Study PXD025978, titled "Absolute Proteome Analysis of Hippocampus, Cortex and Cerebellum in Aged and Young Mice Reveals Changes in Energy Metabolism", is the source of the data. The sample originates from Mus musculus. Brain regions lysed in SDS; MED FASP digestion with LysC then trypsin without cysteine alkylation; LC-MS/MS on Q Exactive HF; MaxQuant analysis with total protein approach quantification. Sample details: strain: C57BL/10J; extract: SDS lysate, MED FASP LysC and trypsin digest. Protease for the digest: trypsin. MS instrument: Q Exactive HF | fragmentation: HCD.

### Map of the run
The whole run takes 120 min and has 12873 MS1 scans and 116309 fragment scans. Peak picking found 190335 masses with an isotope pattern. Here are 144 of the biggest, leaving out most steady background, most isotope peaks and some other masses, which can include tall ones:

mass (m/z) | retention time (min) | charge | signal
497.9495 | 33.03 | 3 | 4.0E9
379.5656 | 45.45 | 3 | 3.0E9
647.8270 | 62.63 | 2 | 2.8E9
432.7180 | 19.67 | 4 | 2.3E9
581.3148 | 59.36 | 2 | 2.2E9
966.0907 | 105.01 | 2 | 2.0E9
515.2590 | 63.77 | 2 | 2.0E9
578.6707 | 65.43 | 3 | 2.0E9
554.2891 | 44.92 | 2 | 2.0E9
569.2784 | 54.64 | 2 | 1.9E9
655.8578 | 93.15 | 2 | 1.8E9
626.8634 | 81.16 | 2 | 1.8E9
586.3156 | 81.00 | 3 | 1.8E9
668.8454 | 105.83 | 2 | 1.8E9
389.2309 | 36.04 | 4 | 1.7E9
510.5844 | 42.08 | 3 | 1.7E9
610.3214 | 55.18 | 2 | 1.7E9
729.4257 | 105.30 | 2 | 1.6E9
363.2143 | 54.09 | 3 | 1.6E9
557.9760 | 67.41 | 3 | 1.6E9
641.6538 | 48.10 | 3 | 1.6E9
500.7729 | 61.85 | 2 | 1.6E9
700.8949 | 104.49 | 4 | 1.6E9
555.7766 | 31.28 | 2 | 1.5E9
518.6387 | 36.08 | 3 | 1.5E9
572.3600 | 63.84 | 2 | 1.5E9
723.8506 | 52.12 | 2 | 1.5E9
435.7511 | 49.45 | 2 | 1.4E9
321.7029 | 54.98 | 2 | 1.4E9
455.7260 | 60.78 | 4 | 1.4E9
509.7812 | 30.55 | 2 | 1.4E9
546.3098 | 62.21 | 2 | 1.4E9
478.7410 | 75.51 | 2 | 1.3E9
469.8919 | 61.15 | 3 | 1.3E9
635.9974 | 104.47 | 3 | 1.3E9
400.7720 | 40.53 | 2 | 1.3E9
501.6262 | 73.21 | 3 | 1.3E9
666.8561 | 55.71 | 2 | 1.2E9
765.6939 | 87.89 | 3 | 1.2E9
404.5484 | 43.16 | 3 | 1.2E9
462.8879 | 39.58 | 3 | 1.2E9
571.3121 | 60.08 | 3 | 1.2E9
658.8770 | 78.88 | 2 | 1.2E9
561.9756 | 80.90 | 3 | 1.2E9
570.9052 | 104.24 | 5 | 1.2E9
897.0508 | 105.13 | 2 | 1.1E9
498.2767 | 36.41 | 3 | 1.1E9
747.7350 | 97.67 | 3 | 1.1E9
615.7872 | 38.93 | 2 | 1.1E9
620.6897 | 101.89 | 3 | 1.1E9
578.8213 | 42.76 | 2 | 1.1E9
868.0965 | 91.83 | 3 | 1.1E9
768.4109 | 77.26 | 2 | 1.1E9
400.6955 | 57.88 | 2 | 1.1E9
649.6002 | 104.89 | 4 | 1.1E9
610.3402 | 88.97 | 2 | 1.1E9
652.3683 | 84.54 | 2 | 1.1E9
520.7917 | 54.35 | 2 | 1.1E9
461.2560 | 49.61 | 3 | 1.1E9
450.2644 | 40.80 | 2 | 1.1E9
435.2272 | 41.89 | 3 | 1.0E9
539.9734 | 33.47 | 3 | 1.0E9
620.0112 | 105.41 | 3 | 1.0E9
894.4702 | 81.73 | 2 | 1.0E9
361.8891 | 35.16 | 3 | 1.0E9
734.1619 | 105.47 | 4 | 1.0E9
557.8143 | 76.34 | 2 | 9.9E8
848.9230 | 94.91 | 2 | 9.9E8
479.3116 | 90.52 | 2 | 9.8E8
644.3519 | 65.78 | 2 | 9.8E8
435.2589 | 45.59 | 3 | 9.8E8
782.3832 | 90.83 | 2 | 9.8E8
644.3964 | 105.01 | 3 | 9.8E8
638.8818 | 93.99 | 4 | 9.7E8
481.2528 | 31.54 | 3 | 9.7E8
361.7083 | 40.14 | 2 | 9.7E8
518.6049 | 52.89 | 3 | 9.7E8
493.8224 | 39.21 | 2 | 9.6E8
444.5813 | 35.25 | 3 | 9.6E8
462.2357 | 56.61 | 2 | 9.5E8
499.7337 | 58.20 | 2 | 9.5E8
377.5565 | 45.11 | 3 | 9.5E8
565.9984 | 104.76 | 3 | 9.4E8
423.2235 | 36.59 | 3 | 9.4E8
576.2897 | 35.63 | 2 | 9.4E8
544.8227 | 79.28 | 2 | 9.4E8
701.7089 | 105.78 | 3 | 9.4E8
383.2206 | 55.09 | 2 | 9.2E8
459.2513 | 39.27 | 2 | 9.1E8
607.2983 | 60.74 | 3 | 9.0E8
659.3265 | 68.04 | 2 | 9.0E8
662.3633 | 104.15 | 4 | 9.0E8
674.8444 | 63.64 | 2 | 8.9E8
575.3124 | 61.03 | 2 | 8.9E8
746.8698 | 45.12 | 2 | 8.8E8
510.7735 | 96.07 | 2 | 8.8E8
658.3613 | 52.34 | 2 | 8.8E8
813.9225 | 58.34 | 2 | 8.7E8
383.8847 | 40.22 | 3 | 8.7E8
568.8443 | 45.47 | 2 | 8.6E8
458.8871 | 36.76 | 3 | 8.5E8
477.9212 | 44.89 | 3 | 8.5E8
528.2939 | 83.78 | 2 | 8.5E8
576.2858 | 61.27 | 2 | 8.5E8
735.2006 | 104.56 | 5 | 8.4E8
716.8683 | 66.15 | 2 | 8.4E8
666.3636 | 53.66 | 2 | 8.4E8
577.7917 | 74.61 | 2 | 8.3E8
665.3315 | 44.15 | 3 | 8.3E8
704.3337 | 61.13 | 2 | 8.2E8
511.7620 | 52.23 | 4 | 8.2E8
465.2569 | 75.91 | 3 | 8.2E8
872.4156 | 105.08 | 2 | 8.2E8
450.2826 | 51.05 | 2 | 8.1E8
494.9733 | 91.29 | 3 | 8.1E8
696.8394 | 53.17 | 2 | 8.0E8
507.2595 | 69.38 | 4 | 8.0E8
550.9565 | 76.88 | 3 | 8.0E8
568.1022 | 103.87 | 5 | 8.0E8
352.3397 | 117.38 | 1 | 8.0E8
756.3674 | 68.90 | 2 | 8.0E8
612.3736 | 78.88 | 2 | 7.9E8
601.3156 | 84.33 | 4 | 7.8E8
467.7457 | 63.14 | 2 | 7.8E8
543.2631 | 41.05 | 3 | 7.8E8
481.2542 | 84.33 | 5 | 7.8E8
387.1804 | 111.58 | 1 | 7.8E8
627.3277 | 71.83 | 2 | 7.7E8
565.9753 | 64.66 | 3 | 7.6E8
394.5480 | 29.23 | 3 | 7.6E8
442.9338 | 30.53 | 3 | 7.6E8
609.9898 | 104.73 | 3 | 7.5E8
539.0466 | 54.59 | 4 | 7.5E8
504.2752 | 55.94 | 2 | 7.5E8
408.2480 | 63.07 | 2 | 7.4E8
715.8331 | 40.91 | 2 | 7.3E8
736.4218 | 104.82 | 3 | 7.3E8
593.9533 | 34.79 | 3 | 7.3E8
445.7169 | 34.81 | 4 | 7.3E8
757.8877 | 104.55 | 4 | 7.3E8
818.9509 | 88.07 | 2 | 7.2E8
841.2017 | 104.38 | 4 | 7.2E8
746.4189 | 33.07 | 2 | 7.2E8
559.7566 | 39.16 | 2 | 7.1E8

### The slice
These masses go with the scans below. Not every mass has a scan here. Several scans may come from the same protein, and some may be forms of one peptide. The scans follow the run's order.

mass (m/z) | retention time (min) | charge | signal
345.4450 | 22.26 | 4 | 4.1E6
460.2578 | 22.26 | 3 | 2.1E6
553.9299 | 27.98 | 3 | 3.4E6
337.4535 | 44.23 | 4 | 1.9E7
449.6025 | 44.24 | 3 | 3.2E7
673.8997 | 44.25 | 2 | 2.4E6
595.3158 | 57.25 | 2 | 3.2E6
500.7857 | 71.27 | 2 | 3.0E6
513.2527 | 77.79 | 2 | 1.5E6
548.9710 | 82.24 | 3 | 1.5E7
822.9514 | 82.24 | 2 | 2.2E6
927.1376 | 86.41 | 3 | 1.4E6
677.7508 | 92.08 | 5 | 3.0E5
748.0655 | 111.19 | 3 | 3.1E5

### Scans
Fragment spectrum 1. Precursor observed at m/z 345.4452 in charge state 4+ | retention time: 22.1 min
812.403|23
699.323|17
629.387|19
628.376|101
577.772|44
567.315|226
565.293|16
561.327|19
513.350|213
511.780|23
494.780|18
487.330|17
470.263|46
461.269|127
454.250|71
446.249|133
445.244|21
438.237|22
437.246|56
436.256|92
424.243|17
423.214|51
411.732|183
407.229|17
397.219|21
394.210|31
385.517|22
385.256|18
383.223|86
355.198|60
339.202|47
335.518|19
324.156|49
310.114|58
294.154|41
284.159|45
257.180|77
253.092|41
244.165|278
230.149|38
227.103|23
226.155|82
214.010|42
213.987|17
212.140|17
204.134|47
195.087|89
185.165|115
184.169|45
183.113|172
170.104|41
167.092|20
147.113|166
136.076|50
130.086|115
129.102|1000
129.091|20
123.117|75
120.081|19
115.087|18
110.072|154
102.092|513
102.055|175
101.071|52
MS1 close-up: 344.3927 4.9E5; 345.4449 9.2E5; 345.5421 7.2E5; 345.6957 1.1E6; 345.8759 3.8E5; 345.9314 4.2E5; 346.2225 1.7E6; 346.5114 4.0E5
Peak labels: 147.113 y(1); 244.165 y(2); 470.263 y(4); 567.315 y(5); 284.159 y(5) 2+; 511.780 y(9) 2+; 129.102 y(1)-H2O; 130.086 y(1)-NH3; 226.155 y(2)-H2O; 355.198 y(3)-H2O; 454.250 y(8)-H2O 2+; 339.202 b(3)-H2O; 170.104 b(3)-H2O 2+; 436.256 b(4)-H2O; 565.293 b(5)-H2O; 446.249 b(8)-H2O 2+; 494.780 b(9)-H2O 2+; 102.055 a(1); 324.156 internal PPE
Candidates, best first:
1. EVKPETKPPEPK (confidence 90%)
Source protein: Gamma-aminobutyric acid receptor subunit alpha-1 (Gabra1, P62812)

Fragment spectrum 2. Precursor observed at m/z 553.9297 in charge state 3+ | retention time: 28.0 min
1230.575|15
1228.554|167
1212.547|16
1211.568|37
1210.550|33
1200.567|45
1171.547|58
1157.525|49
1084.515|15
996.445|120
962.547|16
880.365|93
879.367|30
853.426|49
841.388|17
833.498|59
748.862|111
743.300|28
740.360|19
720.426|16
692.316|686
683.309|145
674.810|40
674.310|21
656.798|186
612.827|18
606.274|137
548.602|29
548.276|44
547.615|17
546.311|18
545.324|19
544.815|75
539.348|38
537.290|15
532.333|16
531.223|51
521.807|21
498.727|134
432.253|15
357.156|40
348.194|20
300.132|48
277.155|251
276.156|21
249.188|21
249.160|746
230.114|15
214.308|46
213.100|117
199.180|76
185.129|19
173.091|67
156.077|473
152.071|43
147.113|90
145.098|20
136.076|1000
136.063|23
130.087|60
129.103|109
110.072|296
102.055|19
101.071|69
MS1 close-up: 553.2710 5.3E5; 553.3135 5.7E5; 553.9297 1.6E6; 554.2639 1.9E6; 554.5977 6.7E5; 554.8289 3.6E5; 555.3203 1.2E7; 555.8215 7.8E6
Peak labels: 156.077 y(1); 213.100 y(2); 300.132 y(3); 357.156 y(4); 531.223 y(6); 743.300 y(8); 996.445 y(10); 498.727 y(10) 2+; 606.274 y(12) 2+; 656.798 y(13) 2+; 692.316 y(14) 2+; 748.862 y(15) 2+; 277.155 b(2); 348.194 b(3); 683.309 y(14)-H2O 2+; 249.160 a(2); 145.098 internal AT-CO; 173.091 internal AT; 185.129 internal LA; 101.071 imm(Q); 110.072 imm(H); 136.076 imm(Y)
Candidates, best first:
1. YLATSQPRPDSSGSGH (confidence 99%)
Source protein: Protein tweety homolog 3 (Ttyh3, Q6P5F7)

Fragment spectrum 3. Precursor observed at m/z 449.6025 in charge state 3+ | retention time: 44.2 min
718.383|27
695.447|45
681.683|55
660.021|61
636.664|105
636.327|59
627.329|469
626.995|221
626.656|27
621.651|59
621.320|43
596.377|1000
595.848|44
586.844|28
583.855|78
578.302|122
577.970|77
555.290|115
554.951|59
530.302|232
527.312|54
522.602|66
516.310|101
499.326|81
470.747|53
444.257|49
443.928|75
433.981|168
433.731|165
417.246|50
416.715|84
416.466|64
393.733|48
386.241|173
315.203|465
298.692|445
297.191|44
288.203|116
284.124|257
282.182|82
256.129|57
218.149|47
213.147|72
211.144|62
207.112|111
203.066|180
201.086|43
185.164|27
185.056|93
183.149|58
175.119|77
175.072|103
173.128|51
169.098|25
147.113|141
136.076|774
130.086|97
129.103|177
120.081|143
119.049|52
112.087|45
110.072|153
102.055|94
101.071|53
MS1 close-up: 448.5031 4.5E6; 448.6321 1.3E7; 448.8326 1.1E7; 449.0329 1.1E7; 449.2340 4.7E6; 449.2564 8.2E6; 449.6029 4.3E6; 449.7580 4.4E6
Peak labels: 175.119 y(1); 288.203 y(2); 417.246 y(3); 516.310 y(4); 315.203 y(5) 2+; 530.302 b(8) 2+; 586.844 b(9) 2+; 527.312 y(8)-NH3 2+; 583.855 y(9)-NH3 2+; 443.928 parent-NH3 3+; 102.055 imm(E); 112.087 imm(R-NH3); 136.076 imm(Y)
Candidates, best first:
1. YLRRELVELR (confidence 98%)
Source protein: TFG protein (Tfg, Q9Z1A1)

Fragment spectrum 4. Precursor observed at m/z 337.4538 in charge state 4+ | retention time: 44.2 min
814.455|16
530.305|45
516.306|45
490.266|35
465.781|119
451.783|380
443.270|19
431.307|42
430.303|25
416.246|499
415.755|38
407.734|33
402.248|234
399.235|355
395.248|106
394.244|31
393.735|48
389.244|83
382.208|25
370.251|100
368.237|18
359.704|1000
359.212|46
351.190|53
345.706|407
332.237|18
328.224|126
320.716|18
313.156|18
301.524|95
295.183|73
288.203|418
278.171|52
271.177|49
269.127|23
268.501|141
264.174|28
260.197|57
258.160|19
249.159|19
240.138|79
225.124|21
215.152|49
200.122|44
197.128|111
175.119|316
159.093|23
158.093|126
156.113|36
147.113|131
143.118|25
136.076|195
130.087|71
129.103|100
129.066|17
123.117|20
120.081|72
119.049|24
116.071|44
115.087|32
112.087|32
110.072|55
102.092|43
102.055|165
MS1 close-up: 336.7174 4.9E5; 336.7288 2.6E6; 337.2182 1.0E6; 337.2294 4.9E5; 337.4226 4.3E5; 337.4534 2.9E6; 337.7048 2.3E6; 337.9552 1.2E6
The same neutral mass as scan 3, in a different charge state and at about the same time. Recurring here: scan 3's b(8) 2+, y(1) and y(2).
Peak labels: 175.119 y(1); 288.203 y(2); 395.248 y(9) 3+; 295.183 b(4) 2+; 359.704 b(5) 2+; 240.138 b(5) 3+; 416.246 b(6) 2+; 465.781 b(7) 2+; 530.305 b(8) 2+; 158.093 y(1)-NH3; 271.177 y(2)-NH3; 399.235 y(3)-H2O; 200.122 y(3)-H2O 2+; 351.190 b(5)-NH3 2+; 814.455 b(6)-NH3; 407.734 b(6)-NH3 2+; 249.159 a(2); 102.055 imm(E); 112.087 imm(R-NH3); 136.076 imm(Y)
Candidates, best first:
1. YLRRELVELR (confidence 99%)
Source protein: TFG protein (Tfg, Q9Z1A1)

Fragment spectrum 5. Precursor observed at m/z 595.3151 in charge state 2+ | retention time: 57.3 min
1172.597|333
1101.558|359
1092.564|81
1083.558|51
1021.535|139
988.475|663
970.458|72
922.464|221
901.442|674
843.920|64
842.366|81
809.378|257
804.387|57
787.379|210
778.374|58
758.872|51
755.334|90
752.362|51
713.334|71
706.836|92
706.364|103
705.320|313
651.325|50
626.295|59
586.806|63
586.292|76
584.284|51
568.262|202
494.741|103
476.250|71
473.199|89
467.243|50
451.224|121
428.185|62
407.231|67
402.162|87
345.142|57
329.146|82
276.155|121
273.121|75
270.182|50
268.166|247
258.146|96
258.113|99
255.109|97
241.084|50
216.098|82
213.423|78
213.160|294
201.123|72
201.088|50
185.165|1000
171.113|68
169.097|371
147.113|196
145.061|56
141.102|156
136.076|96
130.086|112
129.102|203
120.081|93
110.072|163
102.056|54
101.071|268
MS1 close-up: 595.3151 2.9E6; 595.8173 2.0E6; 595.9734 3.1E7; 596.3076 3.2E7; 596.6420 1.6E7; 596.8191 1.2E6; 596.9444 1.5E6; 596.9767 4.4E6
Peak labels: 147.113 y(1); 476.250 y(5); 752.362 y(7); 809.378 y(8); 922.464 y(9); 1021.535 y(10); 1092.564 y(11); 169.097 b(2); 268.166 b(3); 129.102 y(1)-H2O; 130.086 y(1)-NH3; 141.102 a(2); 586.806 parent-NH3 2+; 216.098 internal GSA; 255.109 internal SAN-H2O; 273.121 internal SAN; 345.142 internal EGSA; 102.056 imm(E); 120.081 imm(F)
Candidates, best first:
1. PAVLGFEGSANK (confidence 99%)
Source protein: tRNA N6-adenosine threonylcarbamoyltransferase (Osgep, Q8BWU5)
Further peaks fit a co-eluting peptide: VLGSQEALSPVHYEEK, charge 3, m/z 595.97; its peaks: 213.160 b(2); 270.182 b(3); 276.155 y(2); 568.262 y(4); 705.320 y(5); 804.387 y(6); 901.442 y(7); 988.475 y(8); 1101.558 y(9); 1172.597 y(10)

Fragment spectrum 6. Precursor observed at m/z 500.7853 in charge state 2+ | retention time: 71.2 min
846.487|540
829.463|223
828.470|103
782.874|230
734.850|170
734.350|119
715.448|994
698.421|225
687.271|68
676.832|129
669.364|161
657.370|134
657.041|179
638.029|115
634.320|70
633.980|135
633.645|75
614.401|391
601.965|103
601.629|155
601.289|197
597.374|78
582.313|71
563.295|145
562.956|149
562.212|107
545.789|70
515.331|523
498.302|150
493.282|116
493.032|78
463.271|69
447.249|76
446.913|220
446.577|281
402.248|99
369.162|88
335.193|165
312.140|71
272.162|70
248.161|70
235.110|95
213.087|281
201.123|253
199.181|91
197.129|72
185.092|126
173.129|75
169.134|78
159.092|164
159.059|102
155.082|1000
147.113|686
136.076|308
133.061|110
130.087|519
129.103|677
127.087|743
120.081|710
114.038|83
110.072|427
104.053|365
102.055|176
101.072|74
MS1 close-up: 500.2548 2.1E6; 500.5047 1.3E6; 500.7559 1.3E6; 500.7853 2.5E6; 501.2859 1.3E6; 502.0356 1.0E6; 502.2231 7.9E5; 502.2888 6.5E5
Peak labels: 133.061 y(1); 402.248 y(3); 515.331 y(4); 614.401 y(5); 715.448 y(6); 846.487 y(7); 155.082 b(2); 498.302 y(4)-NH3; 597.374 y(5)-NH3; 698.421 y(6)-NH3; 828.470 y(7)-H2O; 829.463 y(7)-NH3; 463.271 y(8)-H2O 2+; 369.162 b(4)-H2O; 127.087 a(2); 104.053 imm(M)
Candidates, best first:
1. GPMTVLRLN (confidence 99%)
Source protein: Gamma-aminobutyric acid receptor subunit alpha-1 (Gabra1, P62812)

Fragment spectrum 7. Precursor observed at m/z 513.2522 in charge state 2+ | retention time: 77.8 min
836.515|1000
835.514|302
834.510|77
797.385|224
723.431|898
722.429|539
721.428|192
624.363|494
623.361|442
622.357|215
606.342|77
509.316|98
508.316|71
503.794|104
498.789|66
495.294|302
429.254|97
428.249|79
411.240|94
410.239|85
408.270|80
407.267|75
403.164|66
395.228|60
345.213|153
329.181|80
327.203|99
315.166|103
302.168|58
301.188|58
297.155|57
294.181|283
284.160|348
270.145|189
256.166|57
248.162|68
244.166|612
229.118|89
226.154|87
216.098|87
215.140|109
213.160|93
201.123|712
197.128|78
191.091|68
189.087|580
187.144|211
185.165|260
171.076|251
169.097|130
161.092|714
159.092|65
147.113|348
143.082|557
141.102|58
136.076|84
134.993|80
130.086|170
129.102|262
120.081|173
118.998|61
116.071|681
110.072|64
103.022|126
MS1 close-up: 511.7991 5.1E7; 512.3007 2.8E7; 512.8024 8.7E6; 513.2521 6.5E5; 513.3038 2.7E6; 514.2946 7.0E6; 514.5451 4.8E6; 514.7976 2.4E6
Peak labels: 147.113 y(1); 248.162 y(2); 395.228 y(3); 797.385 y(7); 229.118 b(2); 129.102 y(1)-H2O; 130.086 y(1)-NH3; 201.123 a(2); 120.081 imm(F)
Candidates, best first:
1. DIDCIAFTK (confidence 90%)
Source protein: tRNA N6-adenosine threonylcarbamoyltransferase (Osgep, Q8BWU5)
Further peaks fit a co-eluting peptide: STLVNTLFK, charge 2, m/z 511.80; its peaks: 189.087 b(2); 294.181 y(2); 407.267 y(3); 508.316 y(4); 622.357 y(5); 721.428 y(6); 834.510 y(7)

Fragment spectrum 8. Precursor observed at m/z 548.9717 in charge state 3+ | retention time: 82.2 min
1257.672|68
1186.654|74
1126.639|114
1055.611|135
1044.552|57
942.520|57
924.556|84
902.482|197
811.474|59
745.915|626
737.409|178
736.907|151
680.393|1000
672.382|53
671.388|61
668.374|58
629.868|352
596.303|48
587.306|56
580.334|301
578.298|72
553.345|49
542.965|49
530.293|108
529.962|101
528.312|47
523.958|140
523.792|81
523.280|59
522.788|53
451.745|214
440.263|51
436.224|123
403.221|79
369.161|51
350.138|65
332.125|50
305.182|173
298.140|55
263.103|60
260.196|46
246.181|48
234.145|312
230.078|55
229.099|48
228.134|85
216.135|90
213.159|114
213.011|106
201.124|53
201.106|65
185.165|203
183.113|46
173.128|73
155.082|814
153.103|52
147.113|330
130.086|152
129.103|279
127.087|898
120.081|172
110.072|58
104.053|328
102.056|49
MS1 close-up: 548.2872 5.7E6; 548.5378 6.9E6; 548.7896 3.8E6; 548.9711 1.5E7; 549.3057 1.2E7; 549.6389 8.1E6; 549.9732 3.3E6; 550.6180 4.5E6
Peak labels: 147.113 y(1); 234.145 y(2); 305.182 y(3); 436.224 y(4); 523.792 y(9) 2+; 580.334 y(10) 2+; 629.868 y(11) 2+; 680.393 y(12) 2+; 745.915 y(13) 2+; 529.962 y(14) 3+; 155.082 b(2); 129.103 y(1)-H2O; 130.086 y(1)-NH3; 216.135 y(2)-H2O; 671.388 y(12)-H2O 2+; 736.907 y(13)-H2O 2+; 369.161 b(4)-H2O; 737.409 b(7)-H2O; 127.087 a(2); 542.965 parent-H2O 3+; 173.128 internal TV-CO; 183.113 internal TV-H2O; 201.106 internal PM-CO; 201.124 internal TV; 228.134 internal LN; 229.099 internal PM; 104.053 imm(M); 530.293 y(14) 3+ isotope
Candidates, best first:
1. GPMTVLRLNNLMASK (confidence 99%)
Source protein: Gamma-aminobutyric acid receptor subunit alpha-1 (Gabra1, P62812)
Further peaks fit a co-eluting peptide: IVFDSIDNLEAAPHDIGHVK, charge 4, m/z 548.29; its peaks: 213.159 b(2); 246.181 y(2); 440.263 y(4); 553.345 y(5); 668.374 y(6); 902.482 y(8)

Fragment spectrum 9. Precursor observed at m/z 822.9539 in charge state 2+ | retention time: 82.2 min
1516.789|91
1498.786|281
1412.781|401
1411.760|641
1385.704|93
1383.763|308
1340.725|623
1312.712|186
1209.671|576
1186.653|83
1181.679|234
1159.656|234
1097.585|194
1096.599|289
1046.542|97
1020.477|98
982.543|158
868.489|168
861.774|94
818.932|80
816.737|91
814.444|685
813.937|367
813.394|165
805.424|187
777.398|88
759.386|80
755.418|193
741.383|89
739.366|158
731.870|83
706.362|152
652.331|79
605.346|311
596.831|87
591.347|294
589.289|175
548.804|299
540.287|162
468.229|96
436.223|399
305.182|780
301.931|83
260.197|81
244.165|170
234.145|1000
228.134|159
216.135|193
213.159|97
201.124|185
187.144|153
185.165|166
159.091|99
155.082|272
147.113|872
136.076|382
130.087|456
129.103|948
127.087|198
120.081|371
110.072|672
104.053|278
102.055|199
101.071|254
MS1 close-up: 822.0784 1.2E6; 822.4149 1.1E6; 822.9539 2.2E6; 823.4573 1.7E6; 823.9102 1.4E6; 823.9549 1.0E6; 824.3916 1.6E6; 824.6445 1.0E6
The same neutral mass as scan 8, at another charge and at about the same time. Recurring here: scan 8's b(2), y(1), y(2), y(3) and y(4).
Peak labels: 147.113 y(1); 234.145 y(2); 305.182 y(3); 436.223 y(4); 777.398 y(7); 1159.656 y(10); 155.082 b(2); 755.418 b(7); 982.543 b(9); 1096.599 b(10); 548.804 b(10) 2+; 1209.671 b(11); 605.346 b(11) 2+; 1340.725 b(12); 1411.760 b(13); 1498.786 b(14); 129.103 y(1)-H2O; 130.087 y(1)-NH3; 216.135 y(2)-H2O; 759.386 y(7)-H2O; 468.229 b(5)-H2O; 540.287 b(10)-NH3 2+; 596.831 b(11)-NH3 2+; 741.383 b(14)-NH3 2+; 127.087 a(2); 1181.679 a(11); 1383.763 a(13); 813.937 parent-H2O 2+; 814.444 parent-NH3 2+; 185.165 internal VL-CO; 201.124 internal TV; 213.159 internal VL; 228.134 internal LN; 104.053 imm(M)
Candidates, best first:
1. GPMTVLRLNNLMASK (confidence 99%)
Source protein: Gamma-aminobutyric acid receptor subunit alpha-1 (Gabra1, P62812)

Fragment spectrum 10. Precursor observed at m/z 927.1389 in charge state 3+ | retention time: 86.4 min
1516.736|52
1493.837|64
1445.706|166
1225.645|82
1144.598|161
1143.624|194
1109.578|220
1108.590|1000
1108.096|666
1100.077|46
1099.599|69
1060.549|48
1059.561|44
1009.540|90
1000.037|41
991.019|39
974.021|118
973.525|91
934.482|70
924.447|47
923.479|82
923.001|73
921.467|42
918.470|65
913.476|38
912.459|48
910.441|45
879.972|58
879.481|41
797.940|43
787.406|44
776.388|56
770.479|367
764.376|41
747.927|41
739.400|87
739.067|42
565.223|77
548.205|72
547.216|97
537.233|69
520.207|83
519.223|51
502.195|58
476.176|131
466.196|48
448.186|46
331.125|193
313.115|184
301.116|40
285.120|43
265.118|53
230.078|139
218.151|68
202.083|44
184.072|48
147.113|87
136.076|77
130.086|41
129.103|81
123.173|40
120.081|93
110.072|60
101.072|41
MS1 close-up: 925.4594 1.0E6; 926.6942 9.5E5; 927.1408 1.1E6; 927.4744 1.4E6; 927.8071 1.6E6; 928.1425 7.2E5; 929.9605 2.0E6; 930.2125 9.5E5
Peak labels: 147.113 y(1); 218.151 y(2); 770.479 y(8); 1493.837 y(15); 797.940 y(16) 2+; 879.481 y(17) 2+; 923.001 y(18) 2+; 973.525 y(19) 2+; 1059.561 y(21) 2+; 1108.096 y(22) 2+; 1143.624 y(23) 2+; 230.078 b(2); 331.125 b(3); 565.223 b(5); 129.103 y(1)-H2O; 130.086 y(1)-NH3; 1000.037 y(20)-H2O 2+; 313.115 b(3)-H2O; 476.176 b(4)-H2O; 547.216 b(5)-H2O; 548.205 b(5)-NH3; 910.441 b(17)-H2O 2+; 202.083 a(2); 537.233 a(5); 921.467 parent-NH3 3+; 265.118 internal TY; 136.076 imm(Y); 974.021 y(19) 2+ isotope; 1108.590 y(22) 2+ isotope
Candidates, best first:
1. N(deam)NTYAPTATSYTPNLARGDPGLATIAK (confidence 60%)
2. NN(deam)TYAPTATSYTPNLARGDPGLATIAK (confidence 35%)
The fragments leave the site open.
Source protein: Gamma-aminobutyric acid receptor subunit alpha-1 (Gabra1, P62812)

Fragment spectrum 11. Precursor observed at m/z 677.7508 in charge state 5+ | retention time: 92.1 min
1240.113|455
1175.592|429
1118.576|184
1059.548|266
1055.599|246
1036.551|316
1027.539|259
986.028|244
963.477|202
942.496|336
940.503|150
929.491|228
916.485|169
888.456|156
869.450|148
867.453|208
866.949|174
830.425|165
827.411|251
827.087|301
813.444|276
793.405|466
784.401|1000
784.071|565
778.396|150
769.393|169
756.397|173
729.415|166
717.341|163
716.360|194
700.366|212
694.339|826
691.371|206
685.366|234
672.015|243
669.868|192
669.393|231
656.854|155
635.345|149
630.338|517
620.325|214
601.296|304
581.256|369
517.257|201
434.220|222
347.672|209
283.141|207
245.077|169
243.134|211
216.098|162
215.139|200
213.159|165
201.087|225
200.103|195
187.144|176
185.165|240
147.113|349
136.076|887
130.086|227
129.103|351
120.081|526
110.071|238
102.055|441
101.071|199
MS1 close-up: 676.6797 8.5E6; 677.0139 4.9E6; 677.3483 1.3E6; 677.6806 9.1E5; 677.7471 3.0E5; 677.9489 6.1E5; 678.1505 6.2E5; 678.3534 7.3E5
Peak labels: 434.220 y(3); 581.256 y(4); 694.339 y(5); 347.672 y(5) 2+; 793.405 y(6); 200.103 b(2); 929.491 b(16) 2+; 986.028 b(17) 2+; 1036.551 b(18) 2+; 691.371 b(18) 3+; 1175.592 b(20) 2+; 784.071 b(20) 3+; 1240.113 b(21) 2+; 827.087 b(21) 3+; 517.257 y(4)-CH4SO; 630.338 y(5)-CH4SO; 729.415 y(6)-CH4SO; 1027.539 b(18)-H2O 2+; 101.071 imm(Q); 102.055 imm(E); 110.071 imm(H); 136.076 imm(Y); 784.401 b(20) 3+ isotope
Candidates, best first:
1. AQLGEDIRRIPIHNEDITYDELVLM(ox)MQR (confidence 80%)
2. AQLGEDIRRIPIHNEDITYDELVLMM(ox)QR (confidence 10%)
The fragments leave the site open.
Source protein: TFG protein (Tfg, Q9Z1A1)

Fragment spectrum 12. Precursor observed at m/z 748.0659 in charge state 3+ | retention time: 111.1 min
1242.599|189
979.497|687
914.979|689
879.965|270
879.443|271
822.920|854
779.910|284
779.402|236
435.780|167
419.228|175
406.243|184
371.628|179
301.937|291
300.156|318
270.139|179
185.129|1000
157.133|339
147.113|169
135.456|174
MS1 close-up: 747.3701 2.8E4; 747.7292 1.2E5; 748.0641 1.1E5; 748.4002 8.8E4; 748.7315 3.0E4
Peak labels: no assignments
Candidates, best first: unassigned

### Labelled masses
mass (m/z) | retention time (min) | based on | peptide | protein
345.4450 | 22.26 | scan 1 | EVKPETKPPEPK | Gabra1
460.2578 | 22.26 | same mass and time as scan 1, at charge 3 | EVKPETKPPEPK | Gabra1
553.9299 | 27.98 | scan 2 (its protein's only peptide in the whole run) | YLATSQPRPDSSGSGH | Ttyh3 (rests on one peptide)
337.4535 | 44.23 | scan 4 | YLRRELVELR | Tfg
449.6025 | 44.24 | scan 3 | YLRRELVELR | Tfg
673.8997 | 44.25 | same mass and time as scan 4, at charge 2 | YLRRELVELR | Tfg
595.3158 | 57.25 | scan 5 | PAVLGFEGSANK | Osgep
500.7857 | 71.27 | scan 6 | GPMTVLRLN | Gabra1
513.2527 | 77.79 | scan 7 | DIDCIAFTK | Osgep
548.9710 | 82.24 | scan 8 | GPMTVLRLNNLMASK | Gabra1
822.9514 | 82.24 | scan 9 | GPMTVLRLNNLMASK | Gabra1
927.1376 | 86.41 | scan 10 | N(deam)NTYAPTATSYTPNLARGDPGLATIAK (site uncertain) | Gabra1
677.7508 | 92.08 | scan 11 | AQLGEDIRRIPIHNEDITYDELVLM(ox)MQR (site uncertain) | Tfg
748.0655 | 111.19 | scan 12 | unlabelled | -

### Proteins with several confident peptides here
- Scans 1, 6, 8, 9 and 10: 4 peptides of Gamma-aminobutyric acid receptor subunit alpha-1 (Gabra1, P62812). These scans cover residues 105-119, 364-390 and 398-409 of its 455 residues.
- Scans 3, 4 and 11: 2 peptides of TFG protein (Tfg, Q9Z1A1). These scans cover residues 15-42 and 104-113 of its 397 residues.
- Scans 5 and 7: 2 peptides of tRNA N6-adenosine threonylcarbamoyltransferase (Osgep, Q8BWU5). These scans cover residues 2-13 and 70-78 of its 335 residues.